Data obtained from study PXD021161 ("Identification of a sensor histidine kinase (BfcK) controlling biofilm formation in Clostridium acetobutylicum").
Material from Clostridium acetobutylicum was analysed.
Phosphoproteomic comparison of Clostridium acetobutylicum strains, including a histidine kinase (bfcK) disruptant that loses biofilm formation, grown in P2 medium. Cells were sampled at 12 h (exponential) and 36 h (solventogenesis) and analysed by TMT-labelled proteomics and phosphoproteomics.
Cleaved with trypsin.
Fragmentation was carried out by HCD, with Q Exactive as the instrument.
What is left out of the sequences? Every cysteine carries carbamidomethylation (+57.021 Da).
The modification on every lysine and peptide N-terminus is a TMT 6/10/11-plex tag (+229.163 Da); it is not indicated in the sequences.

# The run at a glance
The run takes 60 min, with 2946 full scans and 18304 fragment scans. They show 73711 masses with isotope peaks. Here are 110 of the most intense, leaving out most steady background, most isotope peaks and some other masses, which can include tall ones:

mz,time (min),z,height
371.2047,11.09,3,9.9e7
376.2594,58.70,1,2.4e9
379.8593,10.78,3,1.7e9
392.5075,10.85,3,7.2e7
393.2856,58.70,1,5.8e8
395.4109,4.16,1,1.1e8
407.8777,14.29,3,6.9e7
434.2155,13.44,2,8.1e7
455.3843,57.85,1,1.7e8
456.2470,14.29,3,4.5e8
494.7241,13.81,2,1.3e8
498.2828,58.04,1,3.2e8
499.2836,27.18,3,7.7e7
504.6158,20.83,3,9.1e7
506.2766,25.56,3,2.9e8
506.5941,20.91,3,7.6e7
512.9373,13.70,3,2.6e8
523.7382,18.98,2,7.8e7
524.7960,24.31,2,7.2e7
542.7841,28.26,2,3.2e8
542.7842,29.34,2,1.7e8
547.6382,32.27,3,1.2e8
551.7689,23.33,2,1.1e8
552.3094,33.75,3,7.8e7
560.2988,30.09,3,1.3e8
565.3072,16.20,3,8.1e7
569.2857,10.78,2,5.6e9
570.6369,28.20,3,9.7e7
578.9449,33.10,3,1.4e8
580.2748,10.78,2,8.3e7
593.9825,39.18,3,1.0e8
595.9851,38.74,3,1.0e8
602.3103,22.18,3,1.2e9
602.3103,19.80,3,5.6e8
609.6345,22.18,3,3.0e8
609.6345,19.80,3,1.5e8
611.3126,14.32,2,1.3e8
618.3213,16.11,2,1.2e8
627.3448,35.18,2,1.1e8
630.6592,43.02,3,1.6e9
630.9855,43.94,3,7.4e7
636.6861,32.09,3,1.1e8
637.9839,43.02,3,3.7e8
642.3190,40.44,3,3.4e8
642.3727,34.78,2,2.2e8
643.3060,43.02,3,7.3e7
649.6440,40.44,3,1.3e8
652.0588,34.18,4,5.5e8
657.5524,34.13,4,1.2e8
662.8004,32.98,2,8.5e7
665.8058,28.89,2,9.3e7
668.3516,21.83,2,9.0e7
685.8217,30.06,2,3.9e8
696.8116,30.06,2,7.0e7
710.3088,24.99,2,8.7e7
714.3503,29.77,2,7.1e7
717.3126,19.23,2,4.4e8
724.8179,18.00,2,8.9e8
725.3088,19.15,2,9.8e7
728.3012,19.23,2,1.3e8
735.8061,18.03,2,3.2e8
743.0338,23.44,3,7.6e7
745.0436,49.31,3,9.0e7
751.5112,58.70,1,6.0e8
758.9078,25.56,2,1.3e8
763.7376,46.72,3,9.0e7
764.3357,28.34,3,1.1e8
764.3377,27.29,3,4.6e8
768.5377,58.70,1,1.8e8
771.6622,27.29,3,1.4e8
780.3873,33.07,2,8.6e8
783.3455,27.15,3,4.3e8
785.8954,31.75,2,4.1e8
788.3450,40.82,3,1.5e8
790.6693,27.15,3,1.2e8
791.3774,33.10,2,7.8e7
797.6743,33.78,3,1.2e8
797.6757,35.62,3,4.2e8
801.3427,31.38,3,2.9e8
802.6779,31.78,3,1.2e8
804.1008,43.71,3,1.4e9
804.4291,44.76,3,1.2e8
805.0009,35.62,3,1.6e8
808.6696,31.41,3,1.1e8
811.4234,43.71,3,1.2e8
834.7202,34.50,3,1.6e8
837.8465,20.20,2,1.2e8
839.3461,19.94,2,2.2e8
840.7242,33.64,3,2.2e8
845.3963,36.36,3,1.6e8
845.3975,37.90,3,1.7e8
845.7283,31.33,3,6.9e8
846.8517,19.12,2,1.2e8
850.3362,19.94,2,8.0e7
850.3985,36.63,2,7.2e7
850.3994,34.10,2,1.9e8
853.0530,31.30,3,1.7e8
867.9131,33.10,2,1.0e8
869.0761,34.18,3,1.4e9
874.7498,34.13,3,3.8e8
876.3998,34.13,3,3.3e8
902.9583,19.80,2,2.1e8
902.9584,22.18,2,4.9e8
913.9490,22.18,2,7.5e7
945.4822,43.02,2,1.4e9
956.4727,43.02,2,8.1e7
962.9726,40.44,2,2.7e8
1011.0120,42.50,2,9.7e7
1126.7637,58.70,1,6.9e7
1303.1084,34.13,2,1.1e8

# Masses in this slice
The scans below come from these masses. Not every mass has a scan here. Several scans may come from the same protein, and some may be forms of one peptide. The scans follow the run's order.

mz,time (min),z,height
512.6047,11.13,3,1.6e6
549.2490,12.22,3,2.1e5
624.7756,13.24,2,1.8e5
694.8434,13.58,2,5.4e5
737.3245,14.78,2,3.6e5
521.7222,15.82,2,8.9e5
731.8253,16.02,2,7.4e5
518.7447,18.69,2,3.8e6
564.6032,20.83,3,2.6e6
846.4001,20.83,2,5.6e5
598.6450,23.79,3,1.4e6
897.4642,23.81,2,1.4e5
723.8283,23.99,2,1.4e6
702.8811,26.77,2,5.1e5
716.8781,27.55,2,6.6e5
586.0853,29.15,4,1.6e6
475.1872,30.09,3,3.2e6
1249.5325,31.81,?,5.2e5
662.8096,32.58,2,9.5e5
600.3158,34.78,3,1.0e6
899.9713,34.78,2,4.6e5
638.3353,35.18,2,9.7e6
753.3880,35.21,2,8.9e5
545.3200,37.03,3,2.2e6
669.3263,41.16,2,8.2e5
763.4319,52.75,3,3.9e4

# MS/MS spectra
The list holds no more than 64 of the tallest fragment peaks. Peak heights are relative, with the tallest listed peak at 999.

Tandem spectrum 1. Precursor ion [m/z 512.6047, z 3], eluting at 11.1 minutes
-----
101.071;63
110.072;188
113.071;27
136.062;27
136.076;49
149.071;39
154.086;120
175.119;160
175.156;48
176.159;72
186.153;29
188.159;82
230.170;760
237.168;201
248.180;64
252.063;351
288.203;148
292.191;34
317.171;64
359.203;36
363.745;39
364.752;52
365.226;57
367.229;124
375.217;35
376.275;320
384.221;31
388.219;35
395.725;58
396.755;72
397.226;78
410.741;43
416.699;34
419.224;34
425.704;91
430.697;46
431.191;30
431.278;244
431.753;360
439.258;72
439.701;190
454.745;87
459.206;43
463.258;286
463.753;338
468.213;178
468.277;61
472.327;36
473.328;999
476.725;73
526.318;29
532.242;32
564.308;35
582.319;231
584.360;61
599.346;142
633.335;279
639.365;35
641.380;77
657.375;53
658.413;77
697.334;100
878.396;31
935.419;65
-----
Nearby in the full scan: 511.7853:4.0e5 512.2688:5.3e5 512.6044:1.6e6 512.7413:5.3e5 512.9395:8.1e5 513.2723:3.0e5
Likeliest peptide: M[+15.9949]FM[+15.9949]TYQPK
Reliability: 30%
Ion assignments:
- y(1), 376.275
- y(2), 473.328
- y(2)^2+, 237.168
- b(5), 935.419
- y(3)-NH3, 584.360
- imm Q, 101.071
- imm Y, 136.076
- tag ion, 230.170

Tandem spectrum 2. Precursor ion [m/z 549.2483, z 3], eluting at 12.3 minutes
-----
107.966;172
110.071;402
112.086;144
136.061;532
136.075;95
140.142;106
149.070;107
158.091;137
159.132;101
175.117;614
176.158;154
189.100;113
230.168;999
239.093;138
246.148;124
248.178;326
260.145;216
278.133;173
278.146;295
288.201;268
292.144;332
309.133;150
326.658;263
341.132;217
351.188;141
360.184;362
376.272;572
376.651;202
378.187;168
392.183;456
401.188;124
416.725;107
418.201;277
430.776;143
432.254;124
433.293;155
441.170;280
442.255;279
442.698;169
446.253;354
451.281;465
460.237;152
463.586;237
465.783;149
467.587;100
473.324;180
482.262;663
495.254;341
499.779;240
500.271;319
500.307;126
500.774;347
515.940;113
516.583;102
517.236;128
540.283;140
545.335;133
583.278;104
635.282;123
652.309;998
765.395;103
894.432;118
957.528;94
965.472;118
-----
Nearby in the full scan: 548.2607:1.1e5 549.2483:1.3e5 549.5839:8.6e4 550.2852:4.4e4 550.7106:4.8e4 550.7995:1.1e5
Likeliest peptide: M[+15.9949]S[+79.9663]HAEIPHNER
Reliability: 99%
Ion assignments:
- y(1), 175.117
- y(3), 418.201
- y(4)^2+, 278.133
- y(5), 652.309
- y(5)^2+, 326.658
- y(6), 765.395
- y(7), 894.432
- y(8), 965.472
- b(3)^2+, 341.132
- b(4)^2+, 376.651
- b(5)^2+, 441.170
- y(1)-NH3, 158.091
- y(5)-NH3, 635.282
- b(3)-H3PO4, 583.278
- b(3)-H3PO4^2+, 292.144
- b(5)-H3PO4^2+, 392.183
- p-H3PO4^3+, 516.583
- imm H, 110.071
- imm R-NH3, 112.086
- tag ion, 230.168

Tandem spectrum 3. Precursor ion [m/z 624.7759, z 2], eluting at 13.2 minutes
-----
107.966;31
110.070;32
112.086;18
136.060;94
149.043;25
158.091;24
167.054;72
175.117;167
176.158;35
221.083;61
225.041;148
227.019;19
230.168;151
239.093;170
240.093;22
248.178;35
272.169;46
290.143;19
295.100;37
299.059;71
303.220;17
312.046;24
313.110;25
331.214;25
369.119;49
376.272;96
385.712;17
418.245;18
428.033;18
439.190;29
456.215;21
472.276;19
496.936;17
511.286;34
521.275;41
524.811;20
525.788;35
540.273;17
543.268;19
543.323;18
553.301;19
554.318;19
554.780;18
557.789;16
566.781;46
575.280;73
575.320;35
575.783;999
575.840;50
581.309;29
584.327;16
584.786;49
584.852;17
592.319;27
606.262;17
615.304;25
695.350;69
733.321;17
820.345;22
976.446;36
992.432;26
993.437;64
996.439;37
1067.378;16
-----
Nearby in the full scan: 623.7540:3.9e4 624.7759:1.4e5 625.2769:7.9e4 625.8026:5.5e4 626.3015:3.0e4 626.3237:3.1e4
Likeliest peptide: TSYNPS[+79.9663]DR
Reliability: 99%
Ion assignments:
- y(1), 175.117
- y(2), 290.143
- b(1), 331.214
- b(2), 418.245
- b(3), 581.309
- b(4), 695.350
- y(1)-NH3, 158.091
- y(4)-H3PO4, 456.215
- y(6)-H3PO4, 733.321
- y(7)-H3PO4, 820.345
- b(7)-H3PO4, 976.446
- a(1), 303.220
- p-H3PO4^2+, 575.783
- imm R-NH3, 112.086
- tag ion, 230.168

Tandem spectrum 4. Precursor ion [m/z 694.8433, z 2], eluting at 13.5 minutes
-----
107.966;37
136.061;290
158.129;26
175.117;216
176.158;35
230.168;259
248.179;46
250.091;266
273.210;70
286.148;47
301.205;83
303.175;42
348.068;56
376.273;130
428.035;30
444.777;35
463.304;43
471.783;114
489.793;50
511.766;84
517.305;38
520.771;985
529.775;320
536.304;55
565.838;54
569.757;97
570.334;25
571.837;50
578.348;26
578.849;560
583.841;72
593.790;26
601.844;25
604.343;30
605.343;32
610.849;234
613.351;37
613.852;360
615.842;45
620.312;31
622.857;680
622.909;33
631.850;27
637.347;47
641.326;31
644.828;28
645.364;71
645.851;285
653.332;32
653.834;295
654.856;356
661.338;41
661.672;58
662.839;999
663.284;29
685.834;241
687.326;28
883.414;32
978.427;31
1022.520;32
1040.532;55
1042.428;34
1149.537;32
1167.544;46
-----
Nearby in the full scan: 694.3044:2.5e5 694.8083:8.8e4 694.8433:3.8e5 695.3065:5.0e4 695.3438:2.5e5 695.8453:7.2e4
Likeliest peptide: unidentified

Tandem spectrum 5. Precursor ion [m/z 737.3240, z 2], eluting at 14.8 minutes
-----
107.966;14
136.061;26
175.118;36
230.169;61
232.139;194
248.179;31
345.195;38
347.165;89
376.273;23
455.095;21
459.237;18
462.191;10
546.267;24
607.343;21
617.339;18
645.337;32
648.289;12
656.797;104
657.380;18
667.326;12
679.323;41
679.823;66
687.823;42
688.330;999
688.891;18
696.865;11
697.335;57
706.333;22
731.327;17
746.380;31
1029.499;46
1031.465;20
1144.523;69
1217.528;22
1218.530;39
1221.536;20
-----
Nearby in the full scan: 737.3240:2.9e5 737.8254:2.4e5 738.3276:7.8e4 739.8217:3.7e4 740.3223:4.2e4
Likeliest peptide: DNSVTVS[+79.9663]DDGR
Reliability: 50%
Not ruled out: DNSVT[+79.9663]VSDDGR (confidence 50%)
The peaks do not settle the modification site.
Ion assignments under the best match:
- y(1), 175.118
- y(2), 232.139
- y(3), 347.165
- y(4), 462.191
- b(1), 345.195
- b(2), 459.237
- b(3), 546.267
- b(4), 645.337
- b(5), 746.380
- y(7)-H3PO4, 731.327
- y(10)-H3PO4, 1031.465
- b(8)-H3PO4, 1029.499
- b(9)-H3PO4, 1144.523
- a(4), 617.339
- p-H3PO4^2+, 688.330
- tag ion, 230.169

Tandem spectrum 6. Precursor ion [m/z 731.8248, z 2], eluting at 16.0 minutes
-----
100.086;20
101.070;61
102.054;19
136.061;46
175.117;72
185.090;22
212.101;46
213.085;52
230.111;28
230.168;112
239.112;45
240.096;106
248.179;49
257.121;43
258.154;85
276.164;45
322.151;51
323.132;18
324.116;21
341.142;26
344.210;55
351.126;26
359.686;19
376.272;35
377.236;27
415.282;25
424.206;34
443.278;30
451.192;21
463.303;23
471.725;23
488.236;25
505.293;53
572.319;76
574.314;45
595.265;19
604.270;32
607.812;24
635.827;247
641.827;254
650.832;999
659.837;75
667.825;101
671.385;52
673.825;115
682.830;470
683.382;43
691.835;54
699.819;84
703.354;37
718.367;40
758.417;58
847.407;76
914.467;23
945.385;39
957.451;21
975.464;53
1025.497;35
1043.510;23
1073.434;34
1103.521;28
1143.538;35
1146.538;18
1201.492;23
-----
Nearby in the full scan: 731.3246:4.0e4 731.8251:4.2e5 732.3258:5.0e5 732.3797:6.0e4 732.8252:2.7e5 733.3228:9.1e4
Likeliest peptide: NVEVSSS[+79.9663]EM[+15.9949]R
Reliability: 50%
Not ruled out: NVEVSS[+79.9663]SEM[+15.9949]R (confidence 45%)
The peaks do not settle the modification site.
Ion assignments under the best match:
- y(1), 175.117
- y(2), 322.151
- y(3), 451.192
- b(1), 344.210
- b(2), 443.278
- b(3), 572.319
- b(4), 671.385
- b(5), 758.417
- y(2)-CH4SO, 258.154
- b(7)-H3PO4, 914.467
- b(8)-H3PO4, 1043.510
- a(2), 415.282
- p-H3PO4^2+, 682.830
- p-CH4SO^2+, 699.819
- imm E, 102.054
- tag ion, 230.168

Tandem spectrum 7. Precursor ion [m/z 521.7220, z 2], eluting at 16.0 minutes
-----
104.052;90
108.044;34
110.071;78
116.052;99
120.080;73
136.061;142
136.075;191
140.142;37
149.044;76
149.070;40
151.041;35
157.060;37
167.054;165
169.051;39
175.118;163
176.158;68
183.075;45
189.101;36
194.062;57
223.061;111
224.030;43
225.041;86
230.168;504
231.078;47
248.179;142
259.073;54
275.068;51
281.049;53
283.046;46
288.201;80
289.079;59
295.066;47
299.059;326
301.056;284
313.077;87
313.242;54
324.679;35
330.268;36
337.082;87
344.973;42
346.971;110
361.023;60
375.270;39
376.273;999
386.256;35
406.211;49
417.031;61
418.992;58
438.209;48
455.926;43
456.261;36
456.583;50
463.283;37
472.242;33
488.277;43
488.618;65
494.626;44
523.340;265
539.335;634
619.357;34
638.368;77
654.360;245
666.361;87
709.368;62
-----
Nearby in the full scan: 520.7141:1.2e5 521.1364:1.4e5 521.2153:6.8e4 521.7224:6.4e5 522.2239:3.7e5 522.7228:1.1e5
Likeliest peptide: unknown

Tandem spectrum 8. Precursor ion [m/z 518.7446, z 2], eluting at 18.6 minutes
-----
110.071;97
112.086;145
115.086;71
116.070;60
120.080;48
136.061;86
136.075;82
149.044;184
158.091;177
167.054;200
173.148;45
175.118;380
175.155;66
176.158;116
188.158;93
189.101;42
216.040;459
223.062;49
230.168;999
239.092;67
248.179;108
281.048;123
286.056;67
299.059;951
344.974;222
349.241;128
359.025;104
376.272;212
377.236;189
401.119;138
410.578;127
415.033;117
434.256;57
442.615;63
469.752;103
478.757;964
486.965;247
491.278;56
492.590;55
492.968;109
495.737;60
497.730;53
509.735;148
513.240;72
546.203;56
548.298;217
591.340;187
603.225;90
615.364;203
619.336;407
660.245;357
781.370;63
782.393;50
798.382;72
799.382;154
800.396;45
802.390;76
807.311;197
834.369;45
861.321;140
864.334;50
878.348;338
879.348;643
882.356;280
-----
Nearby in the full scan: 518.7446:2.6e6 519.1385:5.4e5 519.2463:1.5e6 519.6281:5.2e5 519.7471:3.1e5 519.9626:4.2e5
Likeliest peptide: FGGGAY[+79.9663]R
Reliability: 99%
Ion assignments:
- y(1), 175.118
- y(4), 546.203
- y(5), 603.225
- y(6), 660.245
- b(1), 377.236
- b(2), 434.256
- b(3), 491.278
- b(4), 548.298
- b(5), 619.336
- y(1)-NH3, 158.091
- y(2)-NH3, 401.119
- a(1), 349.241
- a(5), 591.340
- p-H3PO4^2+, 469.752
- p-H2O^2+, 509.735
- imm R-NH3, 112.086
- imm F, 120.080
- imm Y, 136.075
- imm Y(ph), 216.040
- tag ion, 230.168

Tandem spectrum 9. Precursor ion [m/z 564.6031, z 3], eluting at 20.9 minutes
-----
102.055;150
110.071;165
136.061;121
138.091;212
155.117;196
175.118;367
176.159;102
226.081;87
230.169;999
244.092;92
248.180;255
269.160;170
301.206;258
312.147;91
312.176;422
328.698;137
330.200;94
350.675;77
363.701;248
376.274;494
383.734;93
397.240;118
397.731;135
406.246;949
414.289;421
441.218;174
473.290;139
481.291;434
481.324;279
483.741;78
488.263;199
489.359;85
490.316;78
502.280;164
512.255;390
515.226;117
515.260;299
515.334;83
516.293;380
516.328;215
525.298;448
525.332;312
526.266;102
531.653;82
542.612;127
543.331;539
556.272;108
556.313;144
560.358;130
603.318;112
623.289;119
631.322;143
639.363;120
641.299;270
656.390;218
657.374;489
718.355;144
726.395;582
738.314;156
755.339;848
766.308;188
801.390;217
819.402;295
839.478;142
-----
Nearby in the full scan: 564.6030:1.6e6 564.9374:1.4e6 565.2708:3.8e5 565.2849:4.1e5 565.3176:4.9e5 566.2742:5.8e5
Likeliest peptide: ALENS[+79.9663]INEAEHR
Reliability: 99%
Ion assignments:
- y(1), 175.118
- y(2), 312.176
- y(3), 441.218
- y(4), 512.255
- y(5), 641.299
- y(6), 755.339
- b(1), 301.206
- b(2), 414.289
- b(3), 543.331
- b(4), 657.374
- y(5)-H2O, 623.289
- y(5)-H2O^2+, 312.147
- y(6)-NH3, 738.314
- b(4)-H2O, 639.363
- b(5)-H3PO4, 726.395
- b(6)-H3PO4, 839.478
- a(3), 515.334
- imm E, 102.055
- imm H, 110.071
- tag ion, 230.169

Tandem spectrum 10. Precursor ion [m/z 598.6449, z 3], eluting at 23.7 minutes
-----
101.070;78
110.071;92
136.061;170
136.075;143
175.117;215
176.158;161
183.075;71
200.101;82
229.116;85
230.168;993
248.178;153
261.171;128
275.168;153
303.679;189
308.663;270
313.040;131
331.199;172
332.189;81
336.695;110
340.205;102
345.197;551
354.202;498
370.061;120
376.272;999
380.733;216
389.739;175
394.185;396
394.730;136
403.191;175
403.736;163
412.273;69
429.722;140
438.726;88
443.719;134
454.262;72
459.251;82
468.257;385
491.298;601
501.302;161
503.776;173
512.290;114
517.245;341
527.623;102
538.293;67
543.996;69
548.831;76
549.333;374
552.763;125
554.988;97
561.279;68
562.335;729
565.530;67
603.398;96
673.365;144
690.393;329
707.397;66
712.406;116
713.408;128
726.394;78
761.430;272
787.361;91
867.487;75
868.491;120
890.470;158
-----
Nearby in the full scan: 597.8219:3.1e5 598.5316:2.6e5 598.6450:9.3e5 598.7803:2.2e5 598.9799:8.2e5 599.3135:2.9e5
Likeliest peptide: IS[+79.9663]HGTVEAQADK
Reliability: 99%
Ion assignments:
- y(1), 376.272
- y(2), 491.298
- y(3), 562.335
- y(4), 690.393
- y(5), 761.430
- y(6), 890.470
- b(5)^2+, 403.191
- b(7)^2+, 517.245
- b(8)^2+, 552.763
- y(4)-NH3, 673.365
- y(4)-H2O^2+, 336.695
- b(2)-H3PO4, 412.273
- b(3)-H3PO4, 549.333
- b(3)-H3PO4^2+, 275.168
- b(4)-H3PO4^2+, 303.679
- b(5)-H3PO4, 707.397
- b(5)-H2O, 787.361
- b(5)-H3PO4^2+, 354.202
- b(5)-H2O^2+, 394.185
- b(6)-H3PO4^2+, 403.736
- b(6)-H2O^2+, 443.719
- b(7)-H3PO4^2+, 468.257
- b(8)-H3PO4^2+, 503.776
- int. AQ, 200.101
- int. VE, 229.116
- imm Q, 101.070
- imm H, 110.071
- tag ion, 230.168

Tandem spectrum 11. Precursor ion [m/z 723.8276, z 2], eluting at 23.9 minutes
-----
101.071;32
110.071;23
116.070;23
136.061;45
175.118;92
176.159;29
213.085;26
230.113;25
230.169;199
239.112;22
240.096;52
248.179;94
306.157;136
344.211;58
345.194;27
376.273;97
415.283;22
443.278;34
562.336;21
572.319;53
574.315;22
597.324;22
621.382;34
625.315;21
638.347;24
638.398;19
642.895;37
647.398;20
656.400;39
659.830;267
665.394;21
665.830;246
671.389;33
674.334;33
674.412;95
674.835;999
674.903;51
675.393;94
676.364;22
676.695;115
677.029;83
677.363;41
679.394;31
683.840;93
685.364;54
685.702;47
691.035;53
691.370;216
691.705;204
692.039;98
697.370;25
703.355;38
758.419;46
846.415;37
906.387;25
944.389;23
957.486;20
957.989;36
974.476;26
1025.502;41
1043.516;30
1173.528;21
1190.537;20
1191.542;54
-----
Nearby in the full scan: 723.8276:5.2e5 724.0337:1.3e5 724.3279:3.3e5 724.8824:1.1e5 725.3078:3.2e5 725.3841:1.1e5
Likeliest peptide: NVEVSS[+79.9663]SEMR
Reliability: 45%
Not ruled out: NVEVSSS[+79.9663]EMR (confidence 45%); NVEVS[+79.9663]SSEMR (confidence 5%)
The peaks do not settle the modification site.
Ion assignments under the best match:
- y(1), 175.118
- y(2), 306.157
- b(1), 344.211
- b(2), 443.278
- b(3), 572.319
- b(4), 671.389
- b(5), 758.419
- y(8)-H3PO4, 906.387
- b(8)-H3PO4, 1043.516
- a(2), 415.283
- p-H3PO4^2+, 674.835
- tag ion, 230.169

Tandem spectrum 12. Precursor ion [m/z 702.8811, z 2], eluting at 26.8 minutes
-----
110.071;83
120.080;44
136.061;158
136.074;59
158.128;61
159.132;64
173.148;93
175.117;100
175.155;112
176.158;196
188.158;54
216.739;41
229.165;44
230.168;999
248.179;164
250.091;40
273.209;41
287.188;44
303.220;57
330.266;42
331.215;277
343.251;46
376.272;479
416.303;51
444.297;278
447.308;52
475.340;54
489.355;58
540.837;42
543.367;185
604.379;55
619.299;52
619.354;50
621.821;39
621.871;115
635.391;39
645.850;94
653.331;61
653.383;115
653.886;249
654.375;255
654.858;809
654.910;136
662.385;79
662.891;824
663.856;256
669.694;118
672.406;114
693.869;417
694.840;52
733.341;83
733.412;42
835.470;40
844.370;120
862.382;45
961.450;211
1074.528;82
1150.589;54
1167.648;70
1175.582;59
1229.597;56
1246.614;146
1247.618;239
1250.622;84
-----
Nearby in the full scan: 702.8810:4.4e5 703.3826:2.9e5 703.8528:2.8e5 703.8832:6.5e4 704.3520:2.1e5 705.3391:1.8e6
Likeliest peptide: TIVENY[+79.9663]K
Reliability: 99%
Ion assignments:
- y(1), 376.272
- y(2), 619.299
- y(3), 733.341
- y(4), 862.382
- y(5), 961.450
- y(6), 1074.528
- b(1), 331.215
- b(2), 444.297
- b(3), 543.367
- b(4), 672.406
- y(4)-H2O, 844.370
- a(1), 303.220
- a(2), 416.303
- p-H3PO4^2+, 653.886
- p-H2O^2+, 693.869
- imm Y, 136.074
- tag ion, 230.168

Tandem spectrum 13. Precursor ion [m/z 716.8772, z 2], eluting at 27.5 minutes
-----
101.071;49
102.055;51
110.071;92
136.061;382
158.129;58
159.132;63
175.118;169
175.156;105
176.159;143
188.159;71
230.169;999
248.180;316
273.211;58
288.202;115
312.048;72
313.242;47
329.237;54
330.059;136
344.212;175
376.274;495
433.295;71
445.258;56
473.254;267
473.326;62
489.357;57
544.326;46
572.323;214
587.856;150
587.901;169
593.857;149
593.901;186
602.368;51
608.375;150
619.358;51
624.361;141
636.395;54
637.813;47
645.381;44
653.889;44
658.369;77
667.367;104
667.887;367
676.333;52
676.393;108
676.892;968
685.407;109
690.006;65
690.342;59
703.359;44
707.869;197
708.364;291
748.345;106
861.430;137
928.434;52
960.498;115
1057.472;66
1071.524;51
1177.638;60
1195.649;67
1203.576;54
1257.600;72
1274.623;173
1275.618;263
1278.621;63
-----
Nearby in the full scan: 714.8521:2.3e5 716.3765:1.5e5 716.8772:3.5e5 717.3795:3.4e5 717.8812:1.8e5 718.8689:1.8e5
Likeliest peptide: NEVIY[+79.9663]EK
Reliability: 99%
Ion assignments:
- y(1), 376.274
- y(3), 748.345
- y(4), 861.430
- y(5), 960.498
- b(1), 344.212
- b(2), 473.254
- b(3), 572.323
- b(4), 685.407
- b(5), 928.434
- b(6), 1057.472
- y(6)-H2O, 1071.524
- a(2), 445.258
- a(3), 544.326
- p-H3PO4^2+, 667.887
- p-H2O^2+, 707.869
- p-NH3^2+, 708.364
- imm E, 102.055
- tag ion, 230.169

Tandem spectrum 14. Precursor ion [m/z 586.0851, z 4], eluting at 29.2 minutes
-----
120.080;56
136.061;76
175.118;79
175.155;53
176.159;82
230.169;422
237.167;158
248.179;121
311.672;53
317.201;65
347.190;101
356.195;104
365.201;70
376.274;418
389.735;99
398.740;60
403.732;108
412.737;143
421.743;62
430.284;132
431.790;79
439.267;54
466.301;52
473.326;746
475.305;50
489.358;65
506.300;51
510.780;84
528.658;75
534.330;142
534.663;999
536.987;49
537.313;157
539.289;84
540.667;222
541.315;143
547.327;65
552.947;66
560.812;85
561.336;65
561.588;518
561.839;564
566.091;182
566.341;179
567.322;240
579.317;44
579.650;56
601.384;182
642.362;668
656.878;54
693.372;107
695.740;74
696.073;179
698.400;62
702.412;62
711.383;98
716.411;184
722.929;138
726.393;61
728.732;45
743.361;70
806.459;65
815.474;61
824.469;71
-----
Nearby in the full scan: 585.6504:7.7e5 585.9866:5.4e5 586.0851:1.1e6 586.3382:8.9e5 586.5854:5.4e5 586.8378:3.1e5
Likeliest peptide: SIPDPTKDS[+79.9663]KEK
Reliability: 50%
Not ruled out: SIPDPT[+79.9663]KDSKEK (confidence 10%)
The peaks do not settle the modification site.
Ion assignments under the best match:
- y(1), 376.274
- y(3)^2+, 431.790
- y(8)^3+, 567.322
- b(1), 317.201
- b(2), 430.284
- b(4), 642.362
- b(8)^2+, 656.878
- y(4)-H3PO4^2+, 466.301
- p-H3PO4^4+, 561.588
- tag ion, 230.169
- p-H3PO4^4+ iso1, 561.839

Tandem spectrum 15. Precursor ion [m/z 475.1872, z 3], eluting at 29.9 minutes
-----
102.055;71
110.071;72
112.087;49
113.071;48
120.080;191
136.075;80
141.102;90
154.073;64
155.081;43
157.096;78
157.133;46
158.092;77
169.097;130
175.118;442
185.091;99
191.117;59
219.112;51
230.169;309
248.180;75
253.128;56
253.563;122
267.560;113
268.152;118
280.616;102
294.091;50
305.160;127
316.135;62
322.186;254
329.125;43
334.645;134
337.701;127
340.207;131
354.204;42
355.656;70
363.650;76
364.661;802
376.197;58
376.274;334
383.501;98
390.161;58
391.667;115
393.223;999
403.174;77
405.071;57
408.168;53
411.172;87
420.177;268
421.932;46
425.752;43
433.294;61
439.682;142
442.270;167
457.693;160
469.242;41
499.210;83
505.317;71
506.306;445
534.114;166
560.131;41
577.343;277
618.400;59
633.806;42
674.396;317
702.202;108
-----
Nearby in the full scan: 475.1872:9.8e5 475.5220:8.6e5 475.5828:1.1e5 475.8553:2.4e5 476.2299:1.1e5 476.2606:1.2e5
Likeliest peptide: unidentified

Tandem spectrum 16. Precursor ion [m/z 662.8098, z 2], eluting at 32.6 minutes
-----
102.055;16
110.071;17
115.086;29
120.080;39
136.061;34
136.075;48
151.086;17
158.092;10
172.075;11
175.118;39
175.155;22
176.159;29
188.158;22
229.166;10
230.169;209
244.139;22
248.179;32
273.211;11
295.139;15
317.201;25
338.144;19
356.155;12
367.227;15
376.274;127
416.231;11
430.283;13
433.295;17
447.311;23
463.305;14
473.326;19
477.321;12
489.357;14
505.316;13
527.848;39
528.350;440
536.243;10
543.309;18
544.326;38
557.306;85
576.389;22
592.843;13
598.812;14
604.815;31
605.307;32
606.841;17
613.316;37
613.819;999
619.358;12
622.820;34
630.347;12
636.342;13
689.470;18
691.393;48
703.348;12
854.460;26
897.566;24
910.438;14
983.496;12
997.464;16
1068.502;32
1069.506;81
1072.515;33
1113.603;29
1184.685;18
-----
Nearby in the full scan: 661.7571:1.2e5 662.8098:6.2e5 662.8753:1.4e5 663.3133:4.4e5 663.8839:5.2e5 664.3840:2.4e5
Likeliest peptide: SINFYES[+79.9663]R
Reliability: 99%
Ion assignments:
- y(1), 175.118
- b(1), 317.201
- b(2), 430.283
- b(3), 544.326
- b(4), 691.393
- b(5), 854.460
- b(6), 983.496
- y(1)-NH3, 158.092
- y(2)-H3PO4, 244.139
- y(4)-H3PO4, 536.243
- y(7)-H3PO4, 910.438
- p-H3PO4^2+, 613.819
- imm E, 102.055
- imm F, 120.080
- imm Y, 136.075
- tag ion, 230.169

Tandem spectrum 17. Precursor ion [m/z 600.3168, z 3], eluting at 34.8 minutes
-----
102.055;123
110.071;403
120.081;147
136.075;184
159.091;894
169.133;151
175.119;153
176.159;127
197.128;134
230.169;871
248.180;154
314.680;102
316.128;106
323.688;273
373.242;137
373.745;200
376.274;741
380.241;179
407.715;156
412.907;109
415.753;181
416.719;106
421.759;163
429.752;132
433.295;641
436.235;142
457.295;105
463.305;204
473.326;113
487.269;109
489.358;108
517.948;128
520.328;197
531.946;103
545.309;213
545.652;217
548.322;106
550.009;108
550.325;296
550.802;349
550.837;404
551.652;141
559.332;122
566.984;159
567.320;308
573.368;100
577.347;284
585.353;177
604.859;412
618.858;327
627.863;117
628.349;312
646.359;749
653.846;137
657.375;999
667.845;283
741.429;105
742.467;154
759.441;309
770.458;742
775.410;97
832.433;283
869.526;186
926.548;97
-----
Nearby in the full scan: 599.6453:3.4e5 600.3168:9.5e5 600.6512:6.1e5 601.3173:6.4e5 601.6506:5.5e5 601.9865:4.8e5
Likeliest peptide: GEALGIVGES[+79.9663]GSGK
Reliability: 98%
Ion assignments:
- y(1), 376.274
- y(2), 433.295
- y(3), 520.328
- y(4), 577.347
- b(3), 487.269
- b(5), 657.375
- b(6), 770.458
- b(7), 869.526
- b(8), 926.548
- y(5)-H3PO4^2+, 323.688
- y(6)-H3PO4, 775.410
- y(7)-H3PO4, 832.433
- y(7)-H3PO4^2+, 416.719
- a(6), 742.467
- imm E, 102.055
- tag ion, 230.169

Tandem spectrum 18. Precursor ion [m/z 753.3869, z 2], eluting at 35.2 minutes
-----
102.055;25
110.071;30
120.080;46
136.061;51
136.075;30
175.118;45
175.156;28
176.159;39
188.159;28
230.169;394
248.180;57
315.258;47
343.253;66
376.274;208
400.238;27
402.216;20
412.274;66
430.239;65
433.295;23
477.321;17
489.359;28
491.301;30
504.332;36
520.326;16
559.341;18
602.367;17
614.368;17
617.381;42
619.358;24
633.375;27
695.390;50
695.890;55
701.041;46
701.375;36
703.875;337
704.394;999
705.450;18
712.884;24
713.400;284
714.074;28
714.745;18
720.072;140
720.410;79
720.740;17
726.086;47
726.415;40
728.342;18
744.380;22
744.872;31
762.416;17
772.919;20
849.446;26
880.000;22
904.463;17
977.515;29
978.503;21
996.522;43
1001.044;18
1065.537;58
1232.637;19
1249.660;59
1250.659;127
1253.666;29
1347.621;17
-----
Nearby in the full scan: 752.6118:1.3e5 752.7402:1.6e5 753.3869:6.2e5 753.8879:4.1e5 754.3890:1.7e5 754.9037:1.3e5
Likeliest peptide: LS[+79.9663]FSEEQK
Reliability: 99%
Ion assignments:
- y(1), 376.274
- y(2), 504.332
- y(3), 633.375
- y(4), 762.416
- y(5), 849.446
- y(6), 996.522
- b(1), 343.253
- y(6)-H2O, 978.503
- y(7)-H3PO4, 1065.537
- b(2)-H3PO4, 412.274
- b(3)-H3PO4, 559.341
- b(6)-H3PO4, 904.463
- a(1), 315.258
- p-H3PO4^2+, 704.394
- p-H2O^2+, 744.380
- p-NH3^2+, 744.872
- imm E, 102.055
- imm F, 120.080
- tag ion, 230.169

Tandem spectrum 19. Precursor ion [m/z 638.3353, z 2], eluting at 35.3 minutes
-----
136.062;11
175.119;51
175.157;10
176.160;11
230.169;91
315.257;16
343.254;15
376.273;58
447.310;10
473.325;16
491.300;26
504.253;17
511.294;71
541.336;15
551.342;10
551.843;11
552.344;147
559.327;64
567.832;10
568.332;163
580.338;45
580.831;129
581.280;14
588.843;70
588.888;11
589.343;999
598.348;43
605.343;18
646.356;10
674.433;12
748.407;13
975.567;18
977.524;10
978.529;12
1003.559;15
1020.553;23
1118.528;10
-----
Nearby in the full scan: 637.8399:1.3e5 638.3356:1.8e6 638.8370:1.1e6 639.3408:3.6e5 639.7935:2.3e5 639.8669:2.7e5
Likeliest peptide: ISSTS[+79.9663]DK
Reliability: 10%
Not ruled out: ISS[+79.9663]TSDK (confidence 10%); IS[+79.9663]STSDK (confidence 5%); ISST[+79.9663]SDK (confidence 5%)
The peaks do not settle the modification site.
Ion assignments under the best match:
- y(1), 376.273
- y(2), 491.300
- b(1), 343.254
- y(5)-H3PO4, 748.407
- a(1), 315.257
- p-H3PO4^2+, 589.343
- tag ion, 230.169

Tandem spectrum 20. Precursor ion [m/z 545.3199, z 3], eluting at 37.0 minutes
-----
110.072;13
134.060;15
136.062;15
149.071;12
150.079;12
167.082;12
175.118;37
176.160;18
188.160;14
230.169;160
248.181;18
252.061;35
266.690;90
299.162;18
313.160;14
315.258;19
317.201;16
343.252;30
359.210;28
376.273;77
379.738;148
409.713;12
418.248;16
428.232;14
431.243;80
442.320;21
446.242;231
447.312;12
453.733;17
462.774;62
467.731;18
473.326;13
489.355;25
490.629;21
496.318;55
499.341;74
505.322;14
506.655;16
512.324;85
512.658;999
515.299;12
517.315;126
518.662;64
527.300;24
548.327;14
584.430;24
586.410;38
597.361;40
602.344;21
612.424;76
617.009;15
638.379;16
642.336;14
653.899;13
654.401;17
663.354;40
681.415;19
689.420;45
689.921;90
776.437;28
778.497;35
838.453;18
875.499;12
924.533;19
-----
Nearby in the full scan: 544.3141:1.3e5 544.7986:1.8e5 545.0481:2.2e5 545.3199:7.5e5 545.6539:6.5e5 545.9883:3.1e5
Likeliest peptide: LVGIPS[+79.9663]PEKR
Reliability: 99%
Ion assignments:
- y(1), 175.118
- y(2)^2+, 266.690
- y(4)^2+, 379.738
- b(1), 343.252
- b(2), 442.320
- b(3), 499.341
- b(4), 612.424
- y(6)-H3PO4, 924.533
- y(6)-H3PO4^2+, 462.774
- y(9)-H3PO4^2+, 597.361
- b(6)-H3PO4, 778.497
- a(1), 315.258
- a(4), 584.430
- p-H3PO4^3+, 512.658
- tag ion, 230.169

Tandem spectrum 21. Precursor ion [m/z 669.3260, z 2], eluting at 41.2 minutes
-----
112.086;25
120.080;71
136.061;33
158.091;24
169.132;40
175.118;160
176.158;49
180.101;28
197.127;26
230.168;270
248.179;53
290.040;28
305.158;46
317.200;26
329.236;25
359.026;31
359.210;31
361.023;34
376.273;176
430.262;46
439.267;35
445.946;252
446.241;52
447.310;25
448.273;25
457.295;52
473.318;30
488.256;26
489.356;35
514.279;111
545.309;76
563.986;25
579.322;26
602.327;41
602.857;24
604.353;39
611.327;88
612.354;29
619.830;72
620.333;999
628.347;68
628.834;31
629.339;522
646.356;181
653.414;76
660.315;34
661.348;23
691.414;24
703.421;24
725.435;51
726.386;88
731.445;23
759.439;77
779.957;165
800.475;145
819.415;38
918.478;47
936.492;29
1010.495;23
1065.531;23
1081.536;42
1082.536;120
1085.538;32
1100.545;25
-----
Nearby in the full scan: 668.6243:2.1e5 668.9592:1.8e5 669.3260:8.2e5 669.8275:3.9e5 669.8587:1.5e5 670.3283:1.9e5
Likeliest peptide: SNT[+79.9663]FSAVFR
Reliability: 85%
Not ruled out: S[+79.9663]NTFSAVFR (confidence 15%)
The peaks do not settle the modification site.
Ion assignments under the best match:
- y(1), 175.118
- y(5), 579.322
- y(6), 726.386
- b(1), 317.200
- y(1)-NH3, 158.091
- y(2)-NH3, 305.158
- b(3)-H3PO4, 514.279
- b(4)-H3PO4, 661.348
- b(6)-H3PO4, 819.415
- b(7)-H3PO4, 918.478
- p-H3PO4^2+, 620.333
- p-H2O^2+, 660.315
- imm R-NH3, 112.086
- imm F, 120.080
- tag ion, 230.168

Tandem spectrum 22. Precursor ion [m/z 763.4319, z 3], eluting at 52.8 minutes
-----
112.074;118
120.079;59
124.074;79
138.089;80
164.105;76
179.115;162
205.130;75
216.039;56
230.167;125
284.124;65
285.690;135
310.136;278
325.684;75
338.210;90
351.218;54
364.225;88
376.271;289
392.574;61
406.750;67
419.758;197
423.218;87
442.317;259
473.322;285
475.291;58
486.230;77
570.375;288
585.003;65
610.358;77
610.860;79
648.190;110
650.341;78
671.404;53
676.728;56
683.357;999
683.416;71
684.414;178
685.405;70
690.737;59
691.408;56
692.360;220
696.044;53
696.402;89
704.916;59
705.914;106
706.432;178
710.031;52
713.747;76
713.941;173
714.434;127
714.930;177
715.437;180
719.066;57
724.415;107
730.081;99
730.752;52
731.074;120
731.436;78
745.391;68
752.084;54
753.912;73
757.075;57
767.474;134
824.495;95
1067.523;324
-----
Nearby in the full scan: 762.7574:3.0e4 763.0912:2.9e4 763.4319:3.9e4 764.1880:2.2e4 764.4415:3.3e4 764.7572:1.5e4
Likeliest peptide: LVPIDGY[+79.9663]PPDLLNPPK as its M+2 isotope
Reliability: 90%
Ion assignments:
- y(1), 376.271
- y(2), 473.322
- y(3), 570.375
- y(3)^2+, 285.690
- y(4), 684.414
- y(9)^2+, 610.358
- b(2), 442.317
- b(5), 767.474
- b(6), 824.495
- b(7), 1067.523
- p-H3PO4^3+, 730.081
- p-NH3^3+, 757.075
- int. PPD, 310.136
- int. PPDL, 423.218
- int. PPDLLN, 650.341
- imm Y(ph), 216.039
- tag ion, 230.167
- y(9)^2+ iso1, 610.860

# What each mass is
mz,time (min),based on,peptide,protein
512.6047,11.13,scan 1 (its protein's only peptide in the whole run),M[+15.9949]FM[+15.9949]TYQPK (only a guess),"rpmH, if the peptide is right (rests on one peptide)"
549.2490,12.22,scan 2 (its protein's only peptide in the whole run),M[+15.9949]S[+79.9663]HAEIPHNER,cysteine-S-conjugate beta-lyase (Q97M09) (rests on one peptide)
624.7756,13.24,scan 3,TSYNPS[+79.9663]DR,"Polyketide synthase pksE (Short-chain alcohol dehydrogenase,acyl-carrier-protein S-malonyltransferase,3-oxoacyl-(Acyl-carrier-protein) synthase I domains) (Q97DW5)"
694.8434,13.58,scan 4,unassigned,-
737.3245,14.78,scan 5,DNSVTVS[+79.9663]DDGR (site uncertain),gyrB
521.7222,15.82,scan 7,unassigned,-
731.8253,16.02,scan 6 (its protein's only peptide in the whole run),NVEVSSS[+79.9663]EM[+15.9949]R (site uncertain),mreV (rests on one peptide)
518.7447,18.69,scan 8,FGGGAY[+79.9663]R,gyrB
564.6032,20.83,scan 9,ALENS[+79.9663]INEAEHR,atpF
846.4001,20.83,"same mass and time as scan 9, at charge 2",ALENS[+79.9663]INEAEHR,atpF
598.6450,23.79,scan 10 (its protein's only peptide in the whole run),IS[+79.9663]HGTVEAQADK,murA2 (rests on one peptide)
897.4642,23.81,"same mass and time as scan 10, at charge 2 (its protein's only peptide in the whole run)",IS[+79.9663]HGTVEAQADK,murA2 (rests on one peptide)
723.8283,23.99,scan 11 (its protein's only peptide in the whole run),NVEVSS[+79.9663]SEMR (site uncertain),mreV (rests on one peptide)
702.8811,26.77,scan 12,TIVENY[+79.9663]K,atpF
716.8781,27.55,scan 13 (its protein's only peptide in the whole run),NEVIY[+79.9663]EK,Two CBS domain containing protein (Q97D09) (rests on one peptide)
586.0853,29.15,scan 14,SIPDPTKDS[+79.9663]KEK (only a guess),"Oligopeptide ABC transporter, ATPase component (Q97D44), if the peptide is right"
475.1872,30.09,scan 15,unassigned,-
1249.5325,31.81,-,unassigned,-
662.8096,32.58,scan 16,SINFYES[+79.9663]R,"Polyketide synthase pksE (Short-chain alcohol dehydrogenase,acyl-carrier-protein S-malonyltransferase,3-oxoacyl-(Acyl-carrier-protein) synthase I domains) (Q97DW5)"
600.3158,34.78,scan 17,GEALGIVGES[+79.9663]GSGK,"Oligopeptide ABC transporter, ATPase component (Q97D44)"
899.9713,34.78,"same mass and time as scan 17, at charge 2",GEALGIVGES[+79.9663]GSGK,"Oligopeptide ABC transporter, ATPase component (Q97D44)"
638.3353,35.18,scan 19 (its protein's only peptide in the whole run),ISSTS[+79.9663]DK (only a guess),"Predicted membrane protein (Q97E76), if the peptide is right (rests on one peptide)"
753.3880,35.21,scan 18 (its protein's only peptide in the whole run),LS[+79.9663]FSEEQK,gatC1 (rests on one peptide)
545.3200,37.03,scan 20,LVGIPS[+79.9663]PEKR,"Oligopeptide ABC transporter, ATPase component (Q97D44)"
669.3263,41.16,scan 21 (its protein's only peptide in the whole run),SNT[+79.9663]FSAVFR (site uncertain),asnS (rests on one peptide)
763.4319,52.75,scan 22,LVPIDGY[+79.9663]PPDLLNPPK as its M+2 isotope,"Oligopeptide ABC transporter, ATPase component (Q97D44)"

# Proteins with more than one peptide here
- Scans 3 and 16: 2 peptides of Polyketide synthase pksE (Short-chain alcohol dehydrogenase,acyl-carrier-protein S-malonyltransferase,3-oxoacyl-(Acyl-carrier-protein) synthase I domains) (CA_C3355, Q97DW5). These scans cover residues 980-987 and 1013-1020 of its 1795 residues.
- Scans 5 and 8: 2 peptides of DNA gyrase subunit B (gyrB, P94604). These scans cover residues 68-78 and 106-112 of its 637 residues.
- Scans 9 and 12: 2 peptides of ATP synthase subunit b (atpF, O05098). These scans cover residues 75-81 and 136-147 of its 159 residues.
- Scans 17, 20 and 22: 3 peptides of Oligopeptide ABC transporter, ATPase component (CA_C3636, Q97D44). These scans cover residues 34-47, 138-147 and 269-284 of its 340 residues. Scan 14 may belong here too.